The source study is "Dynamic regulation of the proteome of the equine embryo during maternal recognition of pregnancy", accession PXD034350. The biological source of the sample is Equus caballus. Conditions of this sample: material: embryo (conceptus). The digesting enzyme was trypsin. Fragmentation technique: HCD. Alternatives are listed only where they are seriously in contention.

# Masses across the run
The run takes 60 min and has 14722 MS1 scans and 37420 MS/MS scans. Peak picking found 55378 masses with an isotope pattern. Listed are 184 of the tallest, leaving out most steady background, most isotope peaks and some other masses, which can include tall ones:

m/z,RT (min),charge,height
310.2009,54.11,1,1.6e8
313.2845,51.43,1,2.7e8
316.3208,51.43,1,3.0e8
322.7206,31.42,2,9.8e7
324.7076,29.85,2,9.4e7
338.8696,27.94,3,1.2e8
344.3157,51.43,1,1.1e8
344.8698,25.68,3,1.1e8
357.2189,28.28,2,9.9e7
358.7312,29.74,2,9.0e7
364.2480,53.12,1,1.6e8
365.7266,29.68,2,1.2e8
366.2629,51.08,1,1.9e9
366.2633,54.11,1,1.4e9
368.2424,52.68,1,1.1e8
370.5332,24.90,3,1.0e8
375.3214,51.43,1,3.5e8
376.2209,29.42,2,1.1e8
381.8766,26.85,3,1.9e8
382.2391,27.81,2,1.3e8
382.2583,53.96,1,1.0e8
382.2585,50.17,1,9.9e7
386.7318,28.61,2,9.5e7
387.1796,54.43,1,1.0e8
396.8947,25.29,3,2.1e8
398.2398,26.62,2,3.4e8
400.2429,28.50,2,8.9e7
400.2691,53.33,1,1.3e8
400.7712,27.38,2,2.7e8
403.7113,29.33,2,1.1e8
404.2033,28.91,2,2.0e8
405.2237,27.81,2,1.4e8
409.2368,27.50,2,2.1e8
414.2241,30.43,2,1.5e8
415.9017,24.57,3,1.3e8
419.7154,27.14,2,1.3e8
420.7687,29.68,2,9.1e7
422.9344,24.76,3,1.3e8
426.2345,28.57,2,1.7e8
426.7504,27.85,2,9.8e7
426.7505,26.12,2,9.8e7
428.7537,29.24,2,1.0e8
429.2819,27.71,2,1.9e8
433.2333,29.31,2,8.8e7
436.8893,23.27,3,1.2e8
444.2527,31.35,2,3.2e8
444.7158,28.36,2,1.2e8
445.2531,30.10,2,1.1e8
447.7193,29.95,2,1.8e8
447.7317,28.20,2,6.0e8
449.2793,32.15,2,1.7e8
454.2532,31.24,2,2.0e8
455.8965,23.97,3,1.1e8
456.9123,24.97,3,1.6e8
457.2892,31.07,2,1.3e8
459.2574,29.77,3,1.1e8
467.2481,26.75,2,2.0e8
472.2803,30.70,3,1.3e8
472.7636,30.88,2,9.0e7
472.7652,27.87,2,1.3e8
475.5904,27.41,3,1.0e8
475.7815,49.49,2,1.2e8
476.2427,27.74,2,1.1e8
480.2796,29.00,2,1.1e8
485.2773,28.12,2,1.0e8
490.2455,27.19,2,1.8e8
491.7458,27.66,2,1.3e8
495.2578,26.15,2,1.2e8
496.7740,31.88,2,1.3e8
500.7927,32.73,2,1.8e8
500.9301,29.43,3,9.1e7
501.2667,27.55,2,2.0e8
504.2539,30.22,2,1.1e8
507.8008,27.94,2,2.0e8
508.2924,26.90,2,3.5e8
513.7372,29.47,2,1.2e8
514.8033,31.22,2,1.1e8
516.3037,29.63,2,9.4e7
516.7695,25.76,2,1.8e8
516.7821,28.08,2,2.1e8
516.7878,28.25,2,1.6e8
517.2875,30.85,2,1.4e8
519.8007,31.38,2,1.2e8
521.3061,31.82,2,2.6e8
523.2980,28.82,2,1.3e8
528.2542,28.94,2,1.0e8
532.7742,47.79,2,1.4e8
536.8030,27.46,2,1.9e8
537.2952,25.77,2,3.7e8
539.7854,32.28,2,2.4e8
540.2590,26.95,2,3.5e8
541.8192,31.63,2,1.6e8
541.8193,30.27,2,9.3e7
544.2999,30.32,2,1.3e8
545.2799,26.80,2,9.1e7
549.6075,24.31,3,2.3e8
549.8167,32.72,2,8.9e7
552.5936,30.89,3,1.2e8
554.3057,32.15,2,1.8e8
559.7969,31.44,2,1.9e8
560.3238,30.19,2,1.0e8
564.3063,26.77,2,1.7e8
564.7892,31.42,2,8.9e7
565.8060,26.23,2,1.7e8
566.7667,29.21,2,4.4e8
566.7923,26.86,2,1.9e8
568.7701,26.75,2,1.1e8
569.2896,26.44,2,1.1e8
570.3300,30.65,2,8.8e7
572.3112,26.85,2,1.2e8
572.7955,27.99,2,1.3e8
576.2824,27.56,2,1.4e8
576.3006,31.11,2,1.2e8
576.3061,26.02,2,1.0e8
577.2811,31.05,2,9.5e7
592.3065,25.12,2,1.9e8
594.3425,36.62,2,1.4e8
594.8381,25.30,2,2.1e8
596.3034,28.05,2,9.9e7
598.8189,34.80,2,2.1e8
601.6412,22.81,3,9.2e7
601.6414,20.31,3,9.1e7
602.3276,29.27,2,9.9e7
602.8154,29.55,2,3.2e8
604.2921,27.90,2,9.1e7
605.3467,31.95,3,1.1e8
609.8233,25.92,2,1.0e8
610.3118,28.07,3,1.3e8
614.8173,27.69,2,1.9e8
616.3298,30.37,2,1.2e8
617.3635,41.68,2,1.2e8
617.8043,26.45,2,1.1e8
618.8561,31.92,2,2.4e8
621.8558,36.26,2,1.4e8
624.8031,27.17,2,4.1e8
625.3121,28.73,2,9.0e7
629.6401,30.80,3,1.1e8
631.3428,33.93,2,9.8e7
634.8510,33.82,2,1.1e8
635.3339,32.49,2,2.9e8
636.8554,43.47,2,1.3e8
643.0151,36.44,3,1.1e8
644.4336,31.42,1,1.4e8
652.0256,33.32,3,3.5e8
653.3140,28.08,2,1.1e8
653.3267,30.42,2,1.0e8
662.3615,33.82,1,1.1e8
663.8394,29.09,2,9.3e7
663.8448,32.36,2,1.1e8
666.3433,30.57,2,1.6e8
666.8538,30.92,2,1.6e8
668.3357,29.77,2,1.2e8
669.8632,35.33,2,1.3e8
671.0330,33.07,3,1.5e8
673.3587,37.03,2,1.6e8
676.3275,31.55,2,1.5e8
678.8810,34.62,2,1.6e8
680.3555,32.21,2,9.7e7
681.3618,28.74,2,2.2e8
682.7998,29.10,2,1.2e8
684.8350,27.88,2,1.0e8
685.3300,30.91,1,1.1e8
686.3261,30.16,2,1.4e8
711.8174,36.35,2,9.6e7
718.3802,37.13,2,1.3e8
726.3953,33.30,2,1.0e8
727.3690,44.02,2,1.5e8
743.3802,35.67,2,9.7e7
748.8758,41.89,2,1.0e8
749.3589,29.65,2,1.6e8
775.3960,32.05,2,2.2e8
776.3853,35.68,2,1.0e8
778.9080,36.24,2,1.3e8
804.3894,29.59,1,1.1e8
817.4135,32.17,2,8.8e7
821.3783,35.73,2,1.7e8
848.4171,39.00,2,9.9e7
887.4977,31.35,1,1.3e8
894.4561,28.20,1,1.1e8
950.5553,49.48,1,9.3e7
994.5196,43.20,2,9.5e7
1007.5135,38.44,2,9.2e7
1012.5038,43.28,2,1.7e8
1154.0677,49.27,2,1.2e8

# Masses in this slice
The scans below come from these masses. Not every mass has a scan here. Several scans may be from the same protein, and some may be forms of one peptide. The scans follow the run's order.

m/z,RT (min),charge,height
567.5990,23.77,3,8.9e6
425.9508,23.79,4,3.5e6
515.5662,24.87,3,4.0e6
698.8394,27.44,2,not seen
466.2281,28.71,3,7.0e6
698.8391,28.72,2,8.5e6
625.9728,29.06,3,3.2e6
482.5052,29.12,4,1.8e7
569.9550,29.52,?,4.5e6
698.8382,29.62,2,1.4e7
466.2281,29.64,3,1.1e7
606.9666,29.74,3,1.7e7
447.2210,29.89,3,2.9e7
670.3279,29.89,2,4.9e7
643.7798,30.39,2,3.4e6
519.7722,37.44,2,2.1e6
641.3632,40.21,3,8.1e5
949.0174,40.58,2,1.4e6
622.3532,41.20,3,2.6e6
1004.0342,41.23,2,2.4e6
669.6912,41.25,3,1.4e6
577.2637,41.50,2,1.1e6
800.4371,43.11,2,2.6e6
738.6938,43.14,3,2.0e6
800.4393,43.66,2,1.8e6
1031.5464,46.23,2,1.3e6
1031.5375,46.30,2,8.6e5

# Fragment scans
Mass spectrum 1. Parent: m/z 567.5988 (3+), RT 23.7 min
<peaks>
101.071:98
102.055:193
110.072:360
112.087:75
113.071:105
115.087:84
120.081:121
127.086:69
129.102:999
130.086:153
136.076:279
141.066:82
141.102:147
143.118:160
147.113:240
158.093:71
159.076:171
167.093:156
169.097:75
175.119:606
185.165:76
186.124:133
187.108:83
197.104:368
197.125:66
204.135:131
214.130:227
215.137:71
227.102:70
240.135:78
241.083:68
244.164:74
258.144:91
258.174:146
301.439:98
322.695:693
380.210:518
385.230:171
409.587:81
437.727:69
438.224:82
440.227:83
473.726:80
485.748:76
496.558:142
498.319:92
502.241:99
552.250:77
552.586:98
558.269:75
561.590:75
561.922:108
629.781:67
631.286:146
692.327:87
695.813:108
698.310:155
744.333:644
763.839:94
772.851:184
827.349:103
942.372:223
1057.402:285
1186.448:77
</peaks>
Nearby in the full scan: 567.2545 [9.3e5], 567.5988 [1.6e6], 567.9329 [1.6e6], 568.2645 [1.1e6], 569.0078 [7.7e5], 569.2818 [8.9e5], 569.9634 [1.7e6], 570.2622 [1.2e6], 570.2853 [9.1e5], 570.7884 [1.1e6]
Leading candidate: GRPEEEEDDELARR (0.99)
Fragment ions: imm E (102.055) | imm R-NH3 (112.087) | y1-NH3 (158.093) | y1 (175.119) | b2-NH3 (197.104) | b2 (214.130) | int(PE) (227.102) | y4++ (258.174) | y5++ (322.695) | y6++ (380.210) | y3-NH3 (385.230) | y7++ (437.727) | b4 (440.227) | y12+++ (496.558) | y4-NH3 (498.319) | y8++ (502.241) | b5-NH3 (552.250) | prec-H2O+++ (561.590) | prec-NH3+++ (561.922) | y10++ (631.286) | y11++ (695.813) | b6 (698.310) | y12++ (744.333) | b13++ (763.839) | b7 (827.349) | b8 (942.372) | b9 (1057.402) | b10 (1186.448)

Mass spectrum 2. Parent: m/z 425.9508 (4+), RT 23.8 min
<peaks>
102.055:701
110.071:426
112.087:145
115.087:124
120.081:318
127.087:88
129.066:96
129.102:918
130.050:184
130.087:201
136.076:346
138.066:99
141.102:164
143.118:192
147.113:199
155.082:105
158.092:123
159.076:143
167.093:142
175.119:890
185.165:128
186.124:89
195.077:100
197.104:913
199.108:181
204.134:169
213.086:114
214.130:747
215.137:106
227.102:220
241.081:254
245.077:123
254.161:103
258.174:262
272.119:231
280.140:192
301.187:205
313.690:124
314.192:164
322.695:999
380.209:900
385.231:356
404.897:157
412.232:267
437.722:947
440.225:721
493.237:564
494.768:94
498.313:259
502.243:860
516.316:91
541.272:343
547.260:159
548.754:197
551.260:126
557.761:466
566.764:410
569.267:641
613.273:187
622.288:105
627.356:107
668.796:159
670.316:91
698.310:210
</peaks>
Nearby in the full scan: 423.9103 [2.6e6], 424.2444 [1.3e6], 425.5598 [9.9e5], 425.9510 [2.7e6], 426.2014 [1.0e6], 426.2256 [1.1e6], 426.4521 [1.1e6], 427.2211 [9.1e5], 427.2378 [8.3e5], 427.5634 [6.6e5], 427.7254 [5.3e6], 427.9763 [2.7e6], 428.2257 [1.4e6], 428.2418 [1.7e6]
The same neutral mass as scan 1, at another charge and at about the same time. The peaks in common include that scan's b4, b6, y1, y4++, y5++, y6++, y7++ and y8++.
Leading candidate: GRPEEEEDDELARR (0.99)
Fragment ions: imm E (102.055) | imm R-NH3 (112.087) | y1-NH3 (158.092) | y1 (175.119) | b2-NH3 (197.104) | int(PE-CO) (199.108) | b2 (214.130) | int(PE) (227.102) | int(ED) (245.077) | int(RP) (254.161) | y4++ (258.174) | y5-H2O++ (313.690) | y2-NH3 (314.192) | y5++ (322.695) | y6++ (380.209) | y3-NH3 (385.231) | a4 (412.232) | y7++ (437.722) | b4 (440.225) | y8-H2O++ (493.237) | y4-NH3 (498.313) | y8++ (502.243) | a5 (541.272) | b5-H2O (551.260) | y9-H2O++ (557.761) | y9++ (566.764) | b5 (569.267) | y5-NH3 (627.356) | a6 (670.316) | b6 (698.310)

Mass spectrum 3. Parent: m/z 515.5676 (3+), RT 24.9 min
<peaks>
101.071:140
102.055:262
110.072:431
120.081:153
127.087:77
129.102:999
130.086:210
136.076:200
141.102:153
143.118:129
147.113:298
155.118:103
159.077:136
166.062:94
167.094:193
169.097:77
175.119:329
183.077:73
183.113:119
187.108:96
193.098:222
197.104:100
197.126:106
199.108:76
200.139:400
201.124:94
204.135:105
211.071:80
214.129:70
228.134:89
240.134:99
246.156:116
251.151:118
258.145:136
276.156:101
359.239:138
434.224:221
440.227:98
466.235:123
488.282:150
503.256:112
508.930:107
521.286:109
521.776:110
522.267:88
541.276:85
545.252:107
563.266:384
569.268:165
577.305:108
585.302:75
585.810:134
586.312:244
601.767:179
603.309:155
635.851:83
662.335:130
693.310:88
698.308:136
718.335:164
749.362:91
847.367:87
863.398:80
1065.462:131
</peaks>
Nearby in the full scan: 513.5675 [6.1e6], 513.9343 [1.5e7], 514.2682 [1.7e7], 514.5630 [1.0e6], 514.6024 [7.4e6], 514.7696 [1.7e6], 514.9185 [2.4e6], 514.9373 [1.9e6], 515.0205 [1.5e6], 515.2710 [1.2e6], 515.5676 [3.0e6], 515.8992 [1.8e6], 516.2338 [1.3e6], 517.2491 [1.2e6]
Against scan 2, this peptide measures about 156.09 Da lighter. Shared peaks include scan 2's b2, b4, b5, b6 and y1.
Leading candidate: GRPEEEEDDELAR (0.99)
Fragment ions: imm E (102.055) | y1 (175.119) | b2-NH3 (197.104) | b2 (214.129) | y2 (246.156) | y3 (359.239) | b4 (440.227) | y4 (488.282) | b5 (569.268) | y5-H2O (585.302) | y5 (603.309) | b6 (698.308) | y6 (718.335) | y7 (847.367)

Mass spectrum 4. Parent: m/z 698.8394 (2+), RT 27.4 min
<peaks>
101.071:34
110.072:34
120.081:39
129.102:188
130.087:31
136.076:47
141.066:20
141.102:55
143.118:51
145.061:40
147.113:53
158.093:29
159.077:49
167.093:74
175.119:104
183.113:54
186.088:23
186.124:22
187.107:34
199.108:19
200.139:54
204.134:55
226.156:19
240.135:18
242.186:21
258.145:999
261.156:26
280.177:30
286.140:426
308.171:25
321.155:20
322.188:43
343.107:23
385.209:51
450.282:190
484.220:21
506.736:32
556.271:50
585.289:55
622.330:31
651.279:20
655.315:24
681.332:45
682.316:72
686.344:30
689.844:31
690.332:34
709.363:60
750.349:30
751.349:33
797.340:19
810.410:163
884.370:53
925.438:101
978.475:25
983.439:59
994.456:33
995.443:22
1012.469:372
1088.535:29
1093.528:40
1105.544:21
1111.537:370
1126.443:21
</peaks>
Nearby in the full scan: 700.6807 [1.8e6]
Leading candidate: D[+57.0215]IVSDTSGDFRK (0.50); [+57.0215]-DIVSDTSGDFRK (0.15); something unlisted (0.35)
Too few site-determining ions to place the modification firmly.
Fragment ions (first sequence): imm F (120.081) | y1-H2O (129.102) | y1-NH3 (130.087) | a1 (145.061) | y1 (147.113) | int(VS) (187.107) | a2 (258.145) | b2 (286.140) | b3 (385.209) | y3 (450.282) | y9++ (506.736) | y10++ (556.271) | y5 (622.330) | prec-NH3++ (690.332) | y6 (709.363) | y7 (810.410) | y8 (925.438) | y9-H2O (994.456) | y9-NH3 (995.443) | y9 (1012.469) | y10-H2O (1093.528) | y10 (1111.537)

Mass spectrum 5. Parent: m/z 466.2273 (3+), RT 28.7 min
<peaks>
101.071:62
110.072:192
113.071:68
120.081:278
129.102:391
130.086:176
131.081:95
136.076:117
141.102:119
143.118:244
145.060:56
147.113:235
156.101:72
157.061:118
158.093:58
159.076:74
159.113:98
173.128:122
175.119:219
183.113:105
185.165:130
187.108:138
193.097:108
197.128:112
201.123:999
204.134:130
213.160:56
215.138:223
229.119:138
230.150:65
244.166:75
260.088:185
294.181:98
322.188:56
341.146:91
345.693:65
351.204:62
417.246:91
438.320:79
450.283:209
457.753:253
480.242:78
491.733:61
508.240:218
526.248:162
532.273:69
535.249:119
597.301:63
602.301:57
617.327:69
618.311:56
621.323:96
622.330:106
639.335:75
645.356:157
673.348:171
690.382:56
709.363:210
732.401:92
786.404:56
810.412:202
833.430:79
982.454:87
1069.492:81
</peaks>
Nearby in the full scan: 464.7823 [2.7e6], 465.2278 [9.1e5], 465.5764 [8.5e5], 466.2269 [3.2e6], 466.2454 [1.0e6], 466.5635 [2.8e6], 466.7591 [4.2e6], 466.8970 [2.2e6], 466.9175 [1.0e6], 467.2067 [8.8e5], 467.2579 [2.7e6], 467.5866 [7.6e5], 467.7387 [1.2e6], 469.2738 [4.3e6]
Leading candidate: DIVSD[+57.0215]TSGDFRK (0.90)
Fragment ions: imm F (120.081) | y1-H2O (129.102) | y1-NH3 (130.086) | y1 (147.113) | a2 (201.123) | b2 (229.119) | int(SGD) (260.088) | y3 (450.283) | y8++ (491.733) | y9-H2O++ (526.248) | y9++ (535.249) | y5 (622.330) | y6 (709.363) | y7 (810.412) | y8 (982.454) | y9 (1069.492)

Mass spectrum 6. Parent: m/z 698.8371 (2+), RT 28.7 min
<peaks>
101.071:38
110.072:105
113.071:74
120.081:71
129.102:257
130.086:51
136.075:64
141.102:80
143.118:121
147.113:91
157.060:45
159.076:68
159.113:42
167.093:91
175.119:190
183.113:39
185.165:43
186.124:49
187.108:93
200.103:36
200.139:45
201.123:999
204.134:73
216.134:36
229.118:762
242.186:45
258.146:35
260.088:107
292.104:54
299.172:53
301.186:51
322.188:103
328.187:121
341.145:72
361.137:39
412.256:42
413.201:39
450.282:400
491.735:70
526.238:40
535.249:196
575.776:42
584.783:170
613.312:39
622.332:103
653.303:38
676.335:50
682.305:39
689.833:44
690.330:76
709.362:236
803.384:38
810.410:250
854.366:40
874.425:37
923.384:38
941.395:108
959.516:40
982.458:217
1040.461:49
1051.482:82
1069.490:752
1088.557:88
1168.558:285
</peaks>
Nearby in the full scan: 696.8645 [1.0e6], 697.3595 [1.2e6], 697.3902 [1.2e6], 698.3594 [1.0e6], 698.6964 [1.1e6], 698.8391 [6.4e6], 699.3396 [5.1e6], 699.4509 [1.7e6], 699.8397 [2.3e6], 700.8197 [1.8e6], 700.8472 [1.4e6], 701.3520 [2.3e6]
Same neutral mass as scan 5, at another charge and at about the same time. The peaks in common include scan 5's y3, y5, y6, y7, y8, y8++, y9 and y9++.
Leading candidate: DIVSD[+57.0215]TSGDFRK (0.90)
Fragment ions: imm F (120.081) | y1-H2O (129.102) | y1-NH3 (130.086) | y1 (147.113) | int(VS-CO) (159.113) | int(VS) (187.108) | a2 (201.123) | b2 (229.118) | int(SD[+57.0215]) (260.088) | b3 (328.187) | int(SD[+57.0215]T) (361.137) | y3 (450.282) | y8++ (491.735) | y9-H2O++ (526.238) | y9++ (535.249) | y10-H2O++ (575.776) | y10++ (584.783) | y5 (622.332) | prec-H2O++ (689.833) | prec-NH3++ (690.330) | y6 (709.362) | y7 (810.410) | y8 (982.458) | y9-H2O (1051.482) | y9 (1069.490) | y10 (1168.558)

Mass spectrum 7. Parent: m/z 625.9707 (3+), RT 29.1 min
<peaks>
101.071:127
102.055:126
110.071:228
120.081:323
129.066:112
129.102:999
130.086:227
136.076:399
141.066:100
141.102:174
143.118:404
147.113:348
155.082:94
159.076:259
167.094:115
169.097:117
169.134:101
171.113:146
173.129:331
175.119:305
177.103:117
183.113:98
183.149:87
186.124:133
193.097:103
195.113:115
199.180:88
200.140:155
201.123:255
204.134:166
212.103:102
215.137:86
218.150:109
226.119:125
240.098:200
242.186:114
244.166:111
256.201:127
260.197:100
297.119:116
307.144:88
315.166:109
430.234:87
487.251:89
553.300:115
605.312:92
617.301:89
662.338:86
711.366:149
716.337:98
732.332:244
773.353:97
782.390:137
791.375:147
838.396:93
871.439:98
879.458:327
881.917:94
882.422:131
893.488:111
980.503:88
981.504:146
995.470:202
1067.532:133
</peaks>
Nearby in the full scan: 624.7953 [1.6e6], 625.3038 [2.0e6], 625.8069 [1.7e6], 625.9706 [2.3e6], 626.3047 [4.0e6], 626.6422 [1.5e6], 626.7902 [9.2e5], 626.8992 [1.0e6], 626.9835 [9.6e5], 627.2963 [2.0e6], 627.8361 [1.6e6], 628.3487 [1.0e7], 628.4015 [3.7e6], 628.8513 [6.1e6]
Leading candidate: LSLEGDH[+57.0215]STPASAYGSVK (0.30); LSLE[+57.0215]GDHSTPASAYGSVK (0.20); LSLEGD[+57.0215]HSTPASAYGSVK (0.20); something unlisted (0.30)
Too few site-determining ions to place the modification firmly.
Fragment ions (first sequence): imm E (102.055) | imm H (110.071) | y1-H2O (129.102) | y1-NH3 (130.086) | imm Y (136.076) | y1 (147.113) | a2 (173.129) | b2-H2O (183.113) | b2 (201.123) | y5 (553.300) | y7 (711.366) | y15-NH3++ (773.353) | b7-H2O (791.375) | y16++ (838.396) | y9 (879.458) | y17++ (881.917) | y17++ 13C (882.422) | y10 (980.503) | y11 (1067.532)

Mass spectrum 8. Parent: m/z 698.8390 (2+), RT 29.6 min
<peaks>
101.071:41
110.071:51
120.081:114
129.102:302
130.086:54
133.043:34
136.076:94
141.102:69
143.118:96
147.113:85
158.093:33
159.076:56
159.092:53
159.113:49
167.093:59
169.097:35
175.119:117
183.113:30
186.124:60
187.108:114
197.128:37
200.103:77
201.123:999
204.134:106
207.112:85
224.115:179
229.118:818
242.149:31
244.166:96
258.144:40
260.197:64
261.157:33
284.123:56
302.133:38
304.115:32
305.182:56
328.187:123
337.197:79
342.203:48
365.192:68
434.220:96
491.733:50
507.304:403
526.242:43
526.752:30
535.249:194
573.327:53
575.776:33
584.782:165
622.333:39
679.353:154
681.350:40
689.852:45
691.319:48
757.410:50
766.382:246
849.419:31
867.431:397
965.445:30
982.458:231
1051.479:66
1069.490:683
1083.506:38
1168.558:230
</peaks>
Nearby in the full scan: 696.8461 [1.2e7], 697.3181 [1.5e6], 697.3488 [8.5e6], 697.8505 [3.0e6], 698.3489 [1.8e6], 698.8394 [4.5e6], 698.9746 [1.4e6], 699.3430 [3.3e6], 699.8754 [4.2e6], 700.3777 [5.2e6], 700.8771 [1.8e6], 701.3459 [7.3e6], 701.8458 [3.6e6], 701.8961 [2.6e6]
Leading candidate: DIVSDTSGDFRK[+57.0215] (0.40); something unlisted (0.60)
Fragment ions: imm F (120.081) | y1-H2O (186.124) | y1-NH3 (187.108) | a2 (201.123) | y1 (204.134) | b2 (229.118) | int(VSD-H2O) (284.123) | int(VSD) (302.133) | int(SDT) (304.115) | b3 (328.187) | y7++ (434.220) | y8++ (491.733) | y3 (507.304) | y9-H2O++ (526.242) | y9++ (535.249) | y10-H2O++ (575.776) | y10++ (584.782) | y4 (622.333) | y5 (679.353) | y6 (766.382) | y7-H2O (849.419) | y7 (867.431) | y8 (982.458) | y9-H2O (1051.479) | y9 (1069.490) | y10 (1168.558)

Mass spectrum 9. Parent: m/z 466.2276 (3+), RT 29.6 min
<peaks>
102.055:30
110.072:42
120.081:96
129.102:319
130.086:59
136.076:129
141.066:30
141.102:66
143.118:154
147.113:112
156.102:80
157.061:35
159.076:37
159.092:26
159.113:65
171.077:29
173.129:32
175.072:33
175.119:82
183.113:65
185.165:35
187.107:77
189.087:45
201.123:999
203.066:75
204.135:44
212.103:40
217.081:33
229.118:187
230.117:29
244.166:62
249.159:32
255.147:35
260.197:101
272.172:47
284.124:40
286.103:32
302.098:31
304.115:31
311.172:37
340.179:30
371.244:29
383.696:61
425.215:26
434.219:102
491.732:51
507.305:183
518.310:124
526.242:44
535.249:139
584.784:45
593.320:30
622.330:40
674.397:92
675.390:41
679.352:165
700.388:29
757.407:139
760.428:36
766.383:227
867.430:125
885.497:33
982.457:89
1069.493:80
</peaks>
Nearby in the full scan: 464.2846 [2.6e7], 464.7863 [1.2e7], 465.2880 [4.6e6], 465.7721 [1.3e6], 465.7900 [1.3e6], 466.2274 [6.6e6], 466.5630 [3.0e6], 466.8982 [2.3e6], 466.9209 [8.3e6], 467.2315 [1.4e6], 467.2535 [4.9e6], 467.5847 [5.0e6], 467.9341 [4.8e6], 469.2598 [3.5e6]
Leading candidate: DIVSDTSGD[+57.0215]FRK (0.20); DIVSDTSGDFRK[+57.0215] (0.05); something unlisted (0.75)
Too few site-determining ions to place the modification firmly.
Fragment ions (first sequence): imm F (120.081) | y1-H2O (129.102) | y1-NH3 (130.086) | y1 (147.113) | int(VS-CO) (159.113) | int(TS-H2O) (171.077) | int(SD-CO) (175.072) | int(VS) (187.107) | int(TS) (189.087) | a2 (201.123) | int(SD) (203.066) | int(DT) (217.081) | b2 (229.118) | int(SDT-H2O) (286.103) | int(SDT) (304.115) | y5++ (340.179) | y6++ (383.696) | y7-H2O++ (425.215) | y7++ (434.219) | y8++ (491.732) | y9-H2O++ (526.242) | y9++ (535.249) | y10++ (584.784) | y4 (622.330) | y5 (679.352) | y6 (766.383) | y7 (867.430) | y8 (982.457) | y9 (1069.493)

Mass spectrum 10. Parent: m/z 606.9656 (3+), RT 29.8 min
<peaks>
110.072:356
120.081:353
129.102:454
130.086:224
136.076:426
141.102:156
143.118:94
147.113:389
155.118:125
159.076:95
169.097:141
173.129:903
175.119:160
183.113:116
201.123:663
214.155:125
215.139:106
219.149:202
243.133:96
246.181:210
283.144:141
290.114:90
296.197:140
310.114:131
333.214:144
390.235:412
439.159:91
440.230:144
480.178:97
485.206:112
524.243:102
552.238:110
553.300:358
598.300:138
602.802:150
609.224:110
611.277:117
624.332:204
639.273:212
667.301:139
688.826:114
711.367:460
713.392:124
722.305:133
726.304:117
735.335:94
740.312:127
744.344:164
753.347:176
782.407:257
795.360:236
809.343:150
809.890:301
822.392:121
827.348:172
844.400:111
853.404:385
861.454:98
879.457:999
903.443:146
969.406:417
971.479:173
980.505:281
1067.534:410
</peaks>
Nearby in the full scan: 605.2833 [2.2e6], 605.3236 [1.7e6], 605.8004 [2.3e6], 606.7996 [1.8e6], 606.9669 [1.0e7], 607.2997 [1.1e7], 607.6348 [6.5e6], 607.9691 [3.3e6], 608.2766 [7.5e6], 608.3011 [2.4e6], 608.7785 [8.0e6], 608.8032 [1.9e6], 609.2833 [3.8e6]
Leading candidate: LSLEGDHSTPASAYGSVK (0.99)
Fragment ions: imm H (110.072) | y1-H2O (129.102) | y1-NH3 (130.086) | imm Y (136.076) | int(PA-CO) (141.102) | y1 (147.113) | int(AS) (159.076) | int(PA) (169.097) | a2 (173.129) | b2-H2O (183.113) | b2 (201.123) | int(LE-CO) (215.139) | int(LE) (243.133) | y2 (246.181) | b3-H2O (296.197) | int(GDH) (310.114) | y3 (333.214) | y4 (390.235) | int(EGDH) (439.159) | y9++ (440.230) | y5 (553.300) | y12++ (602.802) | y6 (624.332) | y14++ (688.826) | y7 (711.367) | y15-H2O++ (744.344) | y15++ (753.347) | y8 (782.407) | y16++ (809.890) | y17-H2O++ (844.400) | y17++ (853.404) | y9-H2O (861.454) | y9 (879.457) | y10 (980.505) | y11 (1067.534)

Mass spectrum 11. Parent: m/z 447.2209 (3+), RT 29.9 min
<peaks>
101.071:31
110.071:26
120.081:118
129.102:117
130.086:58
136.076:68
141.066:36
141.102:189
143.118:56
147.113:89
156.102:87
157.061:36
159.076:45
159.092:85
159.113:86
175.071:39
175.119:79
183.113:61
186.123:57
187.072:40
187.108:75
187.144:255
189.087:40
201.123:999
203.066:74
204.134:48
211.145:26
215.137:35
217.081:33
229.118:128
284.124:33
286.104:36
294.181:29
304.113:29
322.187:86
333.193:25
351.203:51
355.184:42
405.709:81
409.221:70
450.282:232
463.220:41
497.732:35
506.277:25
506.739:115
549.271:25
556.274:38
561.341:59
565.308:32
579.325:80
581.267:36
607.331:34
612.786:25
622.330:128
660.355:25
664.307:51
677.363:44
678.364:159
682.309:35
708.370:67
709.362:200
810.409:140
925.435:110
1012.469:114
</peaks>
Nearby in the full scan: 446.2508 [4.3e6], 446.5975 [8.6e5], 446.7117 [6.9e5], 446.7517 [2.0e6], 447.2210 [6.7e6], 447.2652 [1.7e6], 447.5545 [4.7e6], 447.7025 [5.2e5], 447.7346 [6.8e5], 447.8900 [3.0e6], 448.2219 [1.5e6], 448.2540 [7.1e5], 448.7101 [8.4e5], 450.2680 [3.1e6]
Relative to scan 6, this peptide measures about 57.02 Da lighter. Shared peaks include that scan's b2, y1, y3, y5, y6 and y7. Shifted by that mass, divided by the ion's charge: scan 6's y8 to 925.435, y8++ to 463.220, y9 to 1012.469, y9++ to 506.739, y10++ to 556.274.
Leading candidate: DIVSDTSGDFRK (0.99)
Fragment ions: imm F (120.081) | y1-H2O (129.102) | y1-NH3 (130.086) | y1 (147.113) | int(VS-CO) (159.113) | int(SD-CO) (175.071) | int(VS) (187.108) | int(TS) (189.087) | a2 (201.123) | int(SD) (203.066) | int(DT) (217.081) | b2 (229.118) | int(SDT-H2O) (286.104) | int(SDT) (304.113) | y6++ (355.184) | y7++ (405.709) | y3 (450.282) | y8++ (463.220) | y9-H2O++ (497.732) | y9++ (506.739) | y10++ (556.274) | y4 (565.308) | y5 (622.330) | y6 (709.362) | y7 (810.409) | y8 (925.435) | y9 (1012.469)

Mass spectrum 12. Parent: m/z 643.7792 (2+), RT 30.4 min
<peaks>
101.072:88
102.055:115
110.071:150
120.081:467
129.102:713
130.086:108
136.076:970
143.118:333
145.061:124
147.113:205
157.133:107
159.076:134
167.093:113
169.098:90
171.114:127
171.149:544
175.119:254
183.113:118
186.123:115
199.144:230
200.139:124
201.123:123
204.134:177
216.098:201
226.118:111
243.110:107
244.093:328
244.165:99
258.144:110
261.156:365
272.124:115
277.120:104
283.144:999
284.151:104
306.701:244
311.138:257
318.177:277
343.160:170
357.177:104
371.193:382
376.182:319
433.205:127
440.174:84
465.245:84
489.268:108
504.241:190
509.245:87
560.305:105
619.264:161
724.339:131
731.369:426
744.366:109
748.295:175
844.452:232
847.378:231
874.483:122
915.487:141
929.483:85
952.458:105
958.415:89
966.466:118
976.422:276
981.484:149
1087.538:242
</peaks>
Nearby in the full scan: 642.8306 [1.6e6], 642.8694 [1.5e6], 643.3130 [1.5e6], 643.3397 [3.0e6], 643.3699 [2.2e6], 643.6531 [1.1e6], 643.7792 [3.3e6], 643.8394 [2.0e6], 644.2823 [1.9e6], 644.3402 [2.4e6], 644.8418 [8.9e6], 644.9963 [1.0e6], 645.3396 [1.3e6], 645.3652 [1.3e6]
Leading candidate: YFEVEDADGNK (0.99)
Fragment ions: imm E (102.055) | imm F (120.081) | y1-H2O (129.102) | y1-NH3 (130.086) | imm Y (136.076) | y1 (147.113) | int(ADG) (244.093) | y2 (261.156) | a2 (283.144) | b2 (311.138) | y3 (318.177) | y4 (433.205) | y5 (504.241) | y6 (619.264) | y8 (847.378) | y9-H2O (958.415) | y9 (976.422)

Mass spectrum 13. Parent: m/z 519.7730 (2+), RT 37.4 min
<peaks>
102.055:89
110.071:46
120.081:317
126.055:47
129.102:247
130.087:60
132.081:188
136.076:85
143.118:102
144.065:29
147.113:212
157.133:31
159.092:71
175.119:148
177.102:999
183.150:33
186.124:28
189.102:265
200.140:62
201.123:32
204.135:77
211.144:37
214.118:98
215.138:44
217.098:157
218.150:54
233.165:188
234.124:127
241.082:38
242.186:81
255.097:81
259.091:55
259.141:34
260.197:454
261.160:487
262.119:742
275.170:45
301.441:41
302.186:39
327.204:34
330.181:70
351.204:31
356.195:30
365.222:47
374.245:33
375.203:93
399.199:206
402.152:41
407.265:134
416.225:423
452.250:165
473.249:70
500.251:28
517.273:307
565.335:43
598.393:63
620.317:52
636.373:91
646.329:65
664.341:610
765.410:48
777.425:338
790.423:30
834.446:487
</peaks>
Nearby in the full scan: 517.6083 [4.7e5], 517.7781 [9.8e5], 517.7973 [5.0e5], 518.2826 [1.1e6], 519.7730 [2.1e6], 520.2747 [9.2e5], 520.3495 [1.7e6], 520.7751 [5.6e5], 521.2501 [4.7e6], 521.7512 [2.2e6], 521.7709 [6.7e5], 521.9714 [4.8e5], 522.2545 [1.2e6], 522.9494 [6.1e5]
Leading candidate: [+57.0215]-FGLFTPGSR (0.85); something unlisted (0.15)
Fragment ions: imm F (120.081) | y1 (175.119) | a1 (177.102) | int(LF-CO) (233.165) | a2 (234.124) | y5++ (259.141) | int(LF) (261.160) | b2 (262.119) | b3 (375.203) | y4-NH3 (399.199) | y4 (416.225) | y5-NH3 (500.251) | y5 (517.273) | y6-H2O (646.329) | y6 (664.341) | y7 (777.425) | y8 (834.446)

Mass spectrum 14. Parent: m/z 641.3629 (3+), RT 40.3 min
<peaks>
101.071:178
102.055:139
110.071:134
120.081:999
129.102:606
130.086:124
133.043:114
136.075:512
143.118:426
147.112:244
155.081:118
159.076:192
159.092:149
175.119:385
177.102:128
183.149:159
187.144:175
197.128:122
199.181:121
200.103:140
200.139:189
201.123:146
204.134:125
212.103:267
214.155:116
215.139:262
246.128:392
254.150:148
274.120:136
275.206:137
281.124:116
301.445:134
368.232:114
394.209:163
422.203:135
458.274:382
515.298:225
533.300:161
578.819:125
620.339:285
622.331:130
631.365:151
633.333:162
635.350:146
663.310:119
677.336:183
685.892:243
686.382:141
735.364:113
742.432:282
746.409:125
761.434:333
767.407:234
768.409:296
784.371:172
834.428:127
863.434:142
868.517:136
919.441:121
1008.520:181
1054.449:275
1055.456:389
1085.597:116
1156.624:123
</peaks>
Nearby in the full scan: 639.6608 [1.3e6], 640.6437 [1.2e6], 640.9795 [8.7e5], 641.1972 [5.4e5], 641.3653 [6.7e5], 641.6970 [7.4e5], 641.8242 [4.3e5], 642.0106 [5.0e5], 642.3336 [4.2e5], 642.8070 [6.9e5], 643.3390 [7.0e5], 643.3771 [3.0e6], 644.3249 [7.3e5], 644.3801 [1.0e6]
Leading candidate: GGPNIITLADIVKD[+57.0215]PVSR (0.20); GGPNIITLAD[+57.0215]IVKDPVSR (0.10); GGPNIITLADIVK[+57.0215]DPVSR (0.05); something unlisted (0.65)
Too few site-determining ions to place the modification firmly.
Fragment ions (first sequence): y1 (175.119) | b3 (212.103) | b5-NH3 (422.203) | y4 (458.274) | y10++ (578.819) | y11++ (635.350) | y12++ (685.892) | y13++ (742.432) | y9 (1085.597) | y10 (1156.624)

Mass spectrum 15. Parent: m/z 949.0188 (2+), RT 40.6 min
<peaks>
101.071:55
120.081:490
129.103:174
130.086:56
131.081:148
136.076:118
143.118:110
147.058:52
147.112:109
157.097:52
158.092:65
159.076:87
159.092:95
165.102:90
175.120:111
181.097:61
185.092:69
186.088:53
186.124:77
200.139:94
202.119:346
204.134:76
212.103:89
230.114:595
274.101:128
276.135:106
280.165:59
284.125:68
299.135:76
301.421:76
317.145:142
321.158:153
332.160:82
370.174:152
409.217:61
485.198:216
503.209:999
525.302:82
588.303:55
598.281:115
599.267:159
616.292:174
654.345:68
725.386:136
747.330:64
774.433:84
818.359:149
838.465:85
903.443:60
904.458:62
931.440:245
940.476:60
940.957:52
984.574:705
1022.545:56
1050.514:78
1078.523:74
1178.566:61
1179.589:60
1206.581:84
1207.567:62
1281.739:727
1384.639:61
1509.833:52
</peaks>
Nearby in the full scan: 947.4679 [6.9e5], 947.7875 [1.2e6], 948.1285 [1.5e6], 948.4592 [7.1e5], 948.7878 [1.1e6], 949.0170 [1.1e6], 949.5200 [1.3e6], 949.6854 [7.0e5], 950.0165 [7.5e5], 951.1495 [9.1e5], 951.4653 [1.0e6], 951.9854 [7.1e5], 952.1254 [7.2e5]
Leading candidate: [+57.0215]-TASADLPTVPLGSAVEAIK (0.75); something unlisted (0.25)
Fragment ions: y1-H2O (129.103) | y1-NH3 (130.086) | a1 (131.081) | y1 (147.112) | b1 (159.076) | a2 (202.119) | b2-H2O (212.103) | b2 (230.114) | int(SAD) (274.101) | b3-H2O (299.135) | b3 (317.145) | b4-H2O (370.174) | b5-H2O (485.198) | b5 (503.209) | int(PLGSAV) (525.302) | b6-H2O (598.281) | b6 (616.292) | y8 (774.433) | y10 (984.574) | y13 (1281.739)

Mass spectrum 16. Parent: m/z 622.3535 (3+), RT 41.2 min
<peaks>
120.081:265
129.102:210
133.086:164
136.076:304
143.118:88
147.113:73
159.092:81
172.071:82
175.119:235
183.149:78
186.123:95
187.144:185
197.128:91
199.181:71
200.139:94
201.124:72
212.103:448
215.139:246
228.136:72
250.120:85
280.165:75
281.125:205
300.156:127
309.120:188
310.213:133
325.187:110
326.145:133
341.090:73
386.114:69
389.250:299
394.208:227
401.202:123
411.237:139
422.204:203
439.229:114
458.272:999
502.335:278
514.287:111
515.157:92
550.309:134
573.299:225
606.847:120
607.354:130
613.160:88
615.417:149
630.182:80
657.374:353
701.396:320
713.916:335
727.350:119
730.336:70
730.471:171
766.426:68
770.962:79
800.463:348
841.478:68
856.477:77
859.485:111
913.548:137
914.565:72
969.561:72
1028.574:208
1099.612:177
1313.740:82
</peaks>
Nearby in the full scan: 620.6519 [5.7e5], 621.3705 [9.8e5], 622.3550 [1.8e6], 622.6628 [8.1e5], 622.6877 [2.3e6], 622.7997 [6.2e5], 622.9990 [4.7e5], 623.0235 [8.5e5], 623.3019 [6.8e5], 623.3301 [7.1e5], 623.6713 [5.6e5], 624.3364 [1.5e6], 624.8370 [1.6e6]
Leading candidate: GGPNIITLADIVKDPVSR (0.99)
Fragment ions: y1 (175.119) | int(IT-CO) (187.144) | int(PV) (197.128) | int(NI-CO) (200.139) | b3 (212.103) | int(IT) (215.139) | int(NI) (228.136) | int(LAD) (300.156) | b4-NH3 (309.120) | int(PNI) (325.187) | b4 (326.145) | int(TLAD) (401.202) | a5 (411.237) | b5-NH3 (422.204) | b5 (439.229) | y4 (458.272) | y10++ (550.309) | y5 (573.299) | y11++ (606.847) | y12++ (657.374) | y6 (701.396) | y13++ (713.916) | y7 (800.463) | y8 (913.548) | y9 (1028.574) | y10 (1099.612) | y12 (1313.740)

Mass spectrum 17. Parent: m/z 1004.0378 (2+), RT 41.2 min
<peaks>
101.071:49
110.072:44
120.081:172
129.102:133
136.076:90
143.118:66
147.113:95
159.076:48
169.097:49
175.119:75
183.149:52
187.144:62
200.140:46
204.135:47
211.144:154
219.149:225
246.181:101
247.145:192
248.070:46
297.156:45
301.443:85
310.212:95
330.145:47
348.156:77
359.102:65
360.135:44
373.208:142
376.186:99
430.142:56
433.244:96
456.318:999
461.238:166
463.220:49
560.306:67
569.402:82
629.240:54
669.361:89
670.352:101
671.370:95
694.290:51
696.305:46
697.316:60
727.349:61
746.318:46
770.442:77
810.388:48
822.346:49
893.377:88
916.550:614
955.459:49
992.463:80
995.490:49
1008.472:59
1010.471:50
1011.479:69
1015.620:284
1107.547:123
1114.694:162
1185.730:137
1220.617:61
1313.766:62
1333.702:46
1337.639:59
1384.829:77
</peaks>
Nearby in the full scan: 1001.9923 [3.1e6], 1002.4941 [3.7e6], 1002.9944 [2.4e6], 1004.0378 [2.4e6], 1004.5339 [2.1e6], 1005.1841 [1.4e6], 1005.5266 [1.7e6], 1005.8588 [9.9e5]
Leading candidate: FVESC[+57.0215]AQAVVPSYIPLVK (0.99)
Fragment ions: imm Q (101.071) | imm F (120.081) | y1-H2O (129.102) | imm Y (136.076) | y1 (147.113) | int(IP-CO) (183.149) | int(IP) (211.144) | a2 (219.149) | y2 (246.181) | b2 (247.145) | int(SC[+57.0215]) (248.070) | int(PLV) (310.212) | int(PSY-H2O) (330.145) | int(PSY) (348.156) | int(C[+57.0215]AQ) (360.135) | b3 (376.186) | y4 (456.318) | int(PSYI) (461.238) | b4 (463.220) | y5 (569.402) | b6 (694.290) | b7 (822.346) | b8 (893.377) | y8 (916.550) | b9 (992.463) | y9 (1015.620) | y10 (1114.694) | y11 (1185.730) | y12 (1313.766) | y13 (1384.829)

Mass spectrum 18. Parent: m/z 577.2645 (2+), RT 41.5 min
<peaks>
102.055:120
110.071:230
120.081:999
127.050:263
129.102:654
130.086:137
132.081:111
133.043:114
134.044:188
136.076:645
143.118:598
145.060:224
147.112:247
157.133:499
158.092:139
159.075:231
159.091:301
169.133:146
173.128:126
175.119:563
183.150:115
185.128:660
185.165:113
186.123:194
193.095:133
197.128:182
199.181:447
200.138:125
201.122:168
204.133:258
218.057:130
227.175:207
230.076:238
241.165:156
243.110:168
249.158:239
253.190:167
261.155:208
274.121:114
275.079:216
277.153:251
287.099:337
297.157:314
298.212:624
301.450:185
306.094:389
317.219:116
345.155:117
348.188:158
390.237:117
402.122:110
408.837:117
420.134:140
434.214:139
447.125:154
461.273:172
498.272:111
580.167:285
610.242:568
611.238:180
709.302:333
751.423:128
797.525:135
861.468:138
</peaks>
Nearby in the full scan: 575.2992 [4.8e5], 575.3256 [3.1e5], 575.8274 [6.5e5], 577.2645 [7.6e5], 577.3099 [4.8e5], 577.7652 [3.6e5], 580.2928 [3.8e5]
Leading candidate: ALLYLC[+57.0215]GGD[+57.0215]D (0.70); something unlisted (0.30)
Fragment ions: imm C(cam) (133.043) | y1 (134.044) | imm Y (136.076) | a2 (157.133) | b2 (185.128) | int(C[+57.0215]GG) (275.079) | int(GGD[+57.0215]) (287.099) | b3 (298.212) | y2 (306.094) | int(LLY) (390.237) | y4-H2O (402.122) | y4 (420.134) | int(C[+57.0215]GGD[+57.0215]) (447.125) | b4 (461.273) | y5 (580.167)

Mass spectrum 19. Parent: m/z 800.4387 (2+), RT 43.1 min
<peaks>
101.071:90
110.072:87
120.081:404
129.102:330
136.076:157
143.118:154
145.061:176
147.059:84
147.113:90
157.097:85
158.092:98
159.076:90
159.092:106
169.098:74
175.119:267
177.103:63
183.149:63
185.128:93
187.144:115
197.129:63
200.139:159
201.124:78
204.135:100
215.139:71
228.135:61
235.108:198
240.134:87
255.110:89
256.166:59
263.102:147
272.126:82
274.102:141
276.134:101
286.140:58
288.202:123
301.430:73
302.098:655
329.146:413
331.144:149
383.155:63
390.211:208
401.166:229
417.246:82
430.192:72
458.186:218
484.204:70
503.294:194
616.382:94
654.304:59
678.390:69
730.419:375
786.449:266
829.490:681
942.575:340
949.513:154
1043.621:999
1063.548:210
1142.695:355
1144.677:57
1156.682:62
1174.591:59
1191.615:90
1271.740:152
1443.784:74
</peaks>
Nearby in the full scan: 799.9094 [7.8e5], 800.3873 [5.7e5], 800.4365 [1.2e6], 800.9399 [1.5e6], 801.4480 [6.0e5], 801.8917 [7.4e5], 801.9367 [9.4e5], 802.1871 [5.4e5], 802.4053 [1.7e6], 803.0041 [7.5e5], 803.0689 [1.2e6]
Leading candidate: GVD[+57.0215]EVTIVNILTNR (0.80); [+57.0215]-GVDEVTIVNILTNR (0.05); something unlisted (0.15)
Too few site-determining ions to place the modification firmly.
Fragment ions (first sequence): a2 (129.102) | b2 (157.097) | y1-NH3 (158.092) | y1 (175.119) | int(TI-CO) (187.144) | int(TI-H2O) (197.129) | int(NI-CO) (200.139) | int(VT) (201.124) | int(TI) (215.139) | int(NI) (228.135) | int(VD[+57.0215]) (272.126) | int(D[+57.0215]E-CO) (274.102) | int(D[+57.0215]E) (302.098) | b3 (329.146) | int(VD[+57.0215]E-H2O) (383.155) | y3 (390.211) | int(VD[+57.0215]E) (401.166) | a4 (430.192) | b4 (458.186) | y4 (503.294) | y5 (616.382) | y6 (730.419) | y7 (829.490) | y8 (942.575) | y9 (1043.621) | y10 (1142.695) | y11 (1271.740) | y12 (1443.784)

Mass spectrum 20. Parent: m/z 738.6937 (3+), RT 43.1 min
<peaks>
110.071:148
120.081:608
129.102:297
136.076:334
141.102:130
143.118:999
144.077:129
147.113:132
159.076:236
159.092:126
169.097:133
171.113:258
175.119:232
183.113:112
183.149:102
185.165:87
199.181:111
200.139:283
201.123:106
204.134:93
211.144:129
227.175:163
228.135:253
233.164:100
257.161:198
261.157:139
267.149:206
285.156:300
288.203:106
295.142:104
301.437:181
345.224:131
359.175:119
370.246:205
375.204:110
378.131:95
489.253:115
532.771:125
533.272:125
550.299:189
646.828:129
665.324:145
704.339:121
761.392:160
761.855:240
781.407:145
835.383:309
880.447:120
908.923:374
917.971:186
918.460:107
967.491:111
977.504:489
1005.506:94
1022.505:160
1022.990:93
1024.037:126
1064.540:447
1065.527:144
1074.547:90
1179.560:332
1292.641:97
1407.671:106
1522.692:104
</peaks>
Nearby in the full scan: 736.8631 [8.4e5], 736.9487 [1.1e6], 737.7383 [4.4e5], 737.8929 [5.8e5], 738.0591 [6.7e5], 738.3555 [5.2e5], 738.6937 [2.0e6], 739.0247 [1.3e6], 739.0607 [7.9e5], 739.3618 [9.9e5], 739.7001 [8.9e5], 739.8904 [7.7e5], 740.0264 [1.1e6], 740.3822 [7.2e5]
Leading candidate: GIGGIFFDDLDSPSKDEVFR (0.99)
Fragment ions: imm F (120.081) | a2 (143.118) | b2 (171.113) | y1 (175.119) | a3 (200.139) | b3 (228.135) | int(IF-CO) (233.164) | a4 (257.161) | int(IF) (261.157) | b4-H2O (267.149) | b4 (285.156) | int(FF) (295.142) | int(GGIF) (375.204) | int(FDD) (378.131) | y8++ (489.253) | y9++ (532.771) | y4-NH3 (533.272) | y4 (550.299) | y11++ (646.828) | y5 (665.324) | y12++ (704.339) | y13++ (761.855) | y14++ (835.383) | y7 (880.447) | y15++ (908.923) | y8 (977.504) | y9 (1064.540) | y10 (1179.560) | y11 (1292.641) | y12 (1407.671) | y13 (1522.692)

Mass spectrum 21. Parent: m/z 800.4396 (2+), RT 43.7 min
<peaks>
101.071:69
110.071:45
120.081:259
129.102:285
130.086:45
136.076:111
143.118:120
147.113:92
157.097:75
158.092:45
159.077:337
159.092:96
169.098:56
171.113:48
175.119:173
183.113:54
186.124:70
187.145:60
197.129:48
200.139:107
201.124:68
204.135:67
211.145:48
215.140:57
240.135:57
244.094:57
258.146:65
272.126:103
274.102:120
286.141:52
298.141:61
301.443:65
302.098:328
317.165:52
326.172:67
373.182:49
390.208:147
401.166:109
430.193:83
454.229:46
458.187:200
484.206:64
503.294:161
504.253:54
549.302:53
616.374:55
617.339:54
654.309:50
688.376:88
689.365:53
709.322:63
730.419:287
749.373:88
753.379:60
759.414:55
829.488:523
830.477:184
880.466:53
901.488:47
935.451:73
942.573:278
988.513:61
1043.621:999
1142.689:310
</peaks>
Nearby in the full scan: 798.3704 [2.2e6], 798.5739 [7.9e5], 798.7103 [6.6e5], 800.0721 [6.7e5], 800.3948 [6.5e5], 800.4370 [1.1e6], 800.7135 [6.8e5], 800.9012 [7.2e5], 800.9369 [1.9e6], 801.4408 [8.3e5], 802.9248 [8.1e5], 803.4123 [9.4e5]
Leading candidate: GVDE[+57.0215]VTIVNILTNR (0.80); GVD[+57.0215]EVTIVNILTNR (0.05); something unlisted (0.15)
Too few site-determining ions to place the modification firmly.
Fragment ions (first sequence): a2 (129.102) | b2 (157.097) | y1-NH3 (158.092) | y1 (175.119) | int(VT-H2O) (183.113) | int(TI-CO) (187.145) | int(TI-H2O) (197.129) | int(VT) (201.124) | int(TI) (215.140) | int(E[+57.0215]V-CO) (258.146) | b3 (272.126) | int(DE[+57.0215]-CO) (274.102) | int(E[+57.0215]V) (286.141) | int(DE[+57.0215]) (302.098) | y3-NH3 (373.182) | y3 (390.208) | int(VDE[+57.0215]) (401.166) | a4 (430.193) | b4 (458.187) | y4 (503.294) | y5 (616.374) | y6 (730.419) | b7-H2O (753.379) | y7 (829.488) | y8 (942.573) | y9 (1043.621) | y10 (1142.689)

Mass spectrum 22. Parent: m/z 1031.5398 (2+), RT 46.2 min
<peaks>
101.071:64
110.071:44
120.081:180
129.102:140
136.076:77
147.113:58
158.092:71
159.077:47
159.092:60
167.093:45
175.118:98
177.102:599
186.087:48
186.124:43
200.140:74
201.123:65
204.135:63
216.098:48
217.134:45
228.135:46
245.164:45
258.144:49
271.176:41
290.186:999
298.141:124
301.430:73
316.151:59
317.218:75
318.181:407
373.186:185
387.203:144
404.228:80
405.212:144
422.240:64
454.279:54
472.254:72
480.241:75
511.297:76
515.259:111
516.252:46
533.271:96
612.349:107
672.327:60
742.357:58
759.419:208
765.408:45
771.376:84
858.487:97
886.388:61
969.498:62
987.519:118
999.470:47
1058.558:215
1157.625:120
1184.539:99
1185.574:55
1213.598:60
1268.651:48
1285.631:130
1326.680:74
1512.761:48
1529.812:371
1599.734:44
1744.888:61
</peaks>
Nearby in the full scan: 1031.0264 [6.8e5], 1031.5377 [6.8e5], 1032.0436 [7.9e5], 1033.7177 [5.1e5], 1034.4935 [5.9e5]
Leading candidate: [+57.0215]-FLSQPFQVAEVFTGHLGK (0.70); something unlisted (0.30)
Fragment ions: imm Q (101.071) | imm H (110.071) | imm F (120.081) | y1-H2O (129.102) | y1 (147.113) | int(TG) (159.077) | a1 (177.102) | y2-H2O (186.124) | int(QV-CO) (200.140) | int(LS) (201.123) | y2 (204.135) | int(SQ) (216.098) | int(QV) (228.135) | a2 (290.186) | y3 (317.218) | b2 (318.181) | int(QPF) (373.186) | b3-H2O (387.203) | b3 (405.212) | y4 (454.279) | int(PFQV) (472.254) | y5 (511.297) | b4-H2O (515.259) | b4-NH3 (516.252) | b4 (533.271) | y6 (612.349) | y7 (759.419) | y14++ (765.408) | y8 (858.487) | y9-H2O (969.498) | y9 (987.519) | y10 (1058.558) | y11 (1157.625) | y12-NH3 (1268.651) | y14-NH3 (1512.761) | y14 (1529.812) | y16 (1744.888)

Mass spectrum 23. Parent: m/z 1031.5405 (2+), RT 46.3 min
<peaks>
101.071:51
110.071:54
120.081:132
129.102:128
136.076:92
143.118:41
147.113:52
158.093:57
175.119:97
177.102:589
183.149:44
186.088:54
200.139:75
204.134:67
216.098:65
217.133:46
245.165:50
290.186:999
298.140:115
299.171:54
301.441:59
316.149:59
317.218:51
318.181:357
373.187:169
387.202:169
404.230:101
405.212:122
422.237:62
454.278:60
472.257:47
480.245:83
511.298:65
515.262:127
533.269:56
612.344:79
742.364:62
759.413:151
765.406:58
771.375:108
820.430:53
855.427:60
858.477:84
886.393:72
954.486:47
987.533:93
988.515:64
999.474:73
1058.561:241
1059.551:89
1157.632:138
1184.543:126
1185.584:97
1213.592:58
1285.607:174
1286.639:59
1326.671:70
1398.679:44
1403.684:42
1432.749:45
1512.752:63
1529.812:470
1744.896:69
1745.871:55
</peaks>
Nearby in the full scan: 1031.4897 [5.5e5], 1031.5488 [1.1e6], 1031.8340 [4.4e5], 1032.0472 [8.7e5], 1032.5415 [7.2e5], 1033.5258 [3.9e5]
Leading candidate: [+57.0215]-FLSQPFQVAEVFTGHLGK (0.65); something unlisted (0.35)
Fragment ions: imm Q (101.071) | imm H (110.071) | imm F (120.081) | y1-H2O (129.102) | y1 (147.113) | a1 (177.102) | y2 (204.134) | int(SQ) (216.098) | a2 (290.186) | int(QVA) (299.171) | y3 (317.218) | b2 (318.181) | int(QPF) (373.187) | b3-H2O (387.202) | b3 (405.212) | y4 (454.278) | int(PFQV) (472.257) | y5 (511.298) | b4-H2O (515.262) | b4 (533.269) | y6 (612.344) | y7 (759.413) | y14++ (765.406) | y15-H2O++ (820.430) | y8 (858.477) | y9 (987.533) | y10 (1058.561) | y11 (1157.632) | b11-NH3 (1286.639) | y13 (1432.749) | y14 (1529.812) | y16 (1744.896) | b15 (1745.871)

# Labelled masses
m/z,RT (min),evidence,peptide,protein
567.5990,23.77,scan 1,GRPEEEEDDELARR,CPOX
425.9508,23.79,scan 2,GRPEEEEDDELARR,CPOX
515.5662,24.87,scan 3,GRPEEEEDDELAR,CPOX
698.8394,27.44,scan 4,D[+57.0215]IVSDTSGDFRK (uncertain),"ANXA2, if the peptide is right"
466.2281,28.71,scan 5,DIVSD[+57.0215]TSGDFRK,ANXA2
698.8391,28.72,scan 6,DIVSD[+57.0215]TSGDFRK,ANXA2
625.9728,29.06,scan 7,LSLEGDH[+57.0215]STPASAYGSVK (only a guess),"ANXA2, if the peptide is right"
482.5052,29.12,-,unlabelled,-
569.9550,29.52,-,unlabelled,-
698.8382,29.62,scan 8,DIVSDTSGDFRK[+57.0215] (only a guess),"ANXA2, if the peptide is right"
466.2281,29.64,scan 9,DIVSDTSGD[+57.0215]FRK (only a guess),"ANXA2, if the peptide is right"
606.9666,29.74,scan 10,LSLEGDHSTPASAYGSVK,ANXA2
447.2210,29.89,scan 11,DIVSDTSGDFRK,ANXA2
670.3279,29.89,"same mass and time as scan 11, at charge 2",DIVSDTSGDFRK,ANXA2
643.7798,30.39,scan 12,YFEVEDADGNK,CPOX
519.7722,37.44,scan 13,[+57.0215]-FGLFTPGSR,CPOX
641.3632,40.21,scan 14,GGPNIITLADIVKD[+57.0215]PVSR (only a guess),"Casein kinase II subunit alpha (A0A3Q2I8V6), if the peptide is right"
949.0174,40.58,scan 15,[+57.0215]-TASADLPTVPLGSAVEAIK (uncertain),"IMMT, if the peptide is right"
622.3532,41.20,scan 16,GGPNIITLADIVKDPVSR,Casein kinase II subunit alpha (A0A3Q2I8V6)
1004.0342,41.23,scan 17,FVESC[+57.0215]AQAVVPSYIPLVK,CPOX
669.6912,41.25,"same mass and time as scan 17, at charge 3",FVESC[+57.0215]AQAVVPSYIPLVK,CPOX
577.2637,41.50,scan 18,ALLYLC[+57.0215]GGD[+57.0215]D (uncertain),"ANXA2, if the peptide is right"
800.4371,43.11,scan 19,GVD[+57.0215]EVTIVNILTNR (site uncertain),ANXA2
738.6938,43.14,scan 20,GIGGIFFDDLDSPSKDEVFR,CPOX
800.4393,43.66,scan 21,GVDE[+57.0215]VTIVNILTNR (site uncertain),ANXA2
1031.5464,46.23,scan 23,[+57.0215]-FLSQPFQVAEVFTGHLGK (uncertain),"ATP5F1B, if the peptide is right"
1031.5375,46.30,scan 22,[+57.0215]-FLSQPFQVAEVFTGHLGK (uncertain),"ATP5F1B, if the peptide is right"

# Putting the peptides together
- Scans 1, 2, 3, 12, 13, 17 and 20: 6 peptides of Oxygen-dependent coproporphyrinogen-III oxidase, mitochondrial (CPOX, A0A9L0R251). These scans cover residues 89-102, 239-249, 309-346 and 381-389 of its 430 residues.
- Scans 5, 6, 10, 11, 19 and 21: 3 peptides of Annexin (ANXA2, A0A9L0RJG1). These scans cover residues 67-84, 106-119 and 214-225 of its 395 residues. Scans 4, 7, 8, 9 and 18 may belong here too.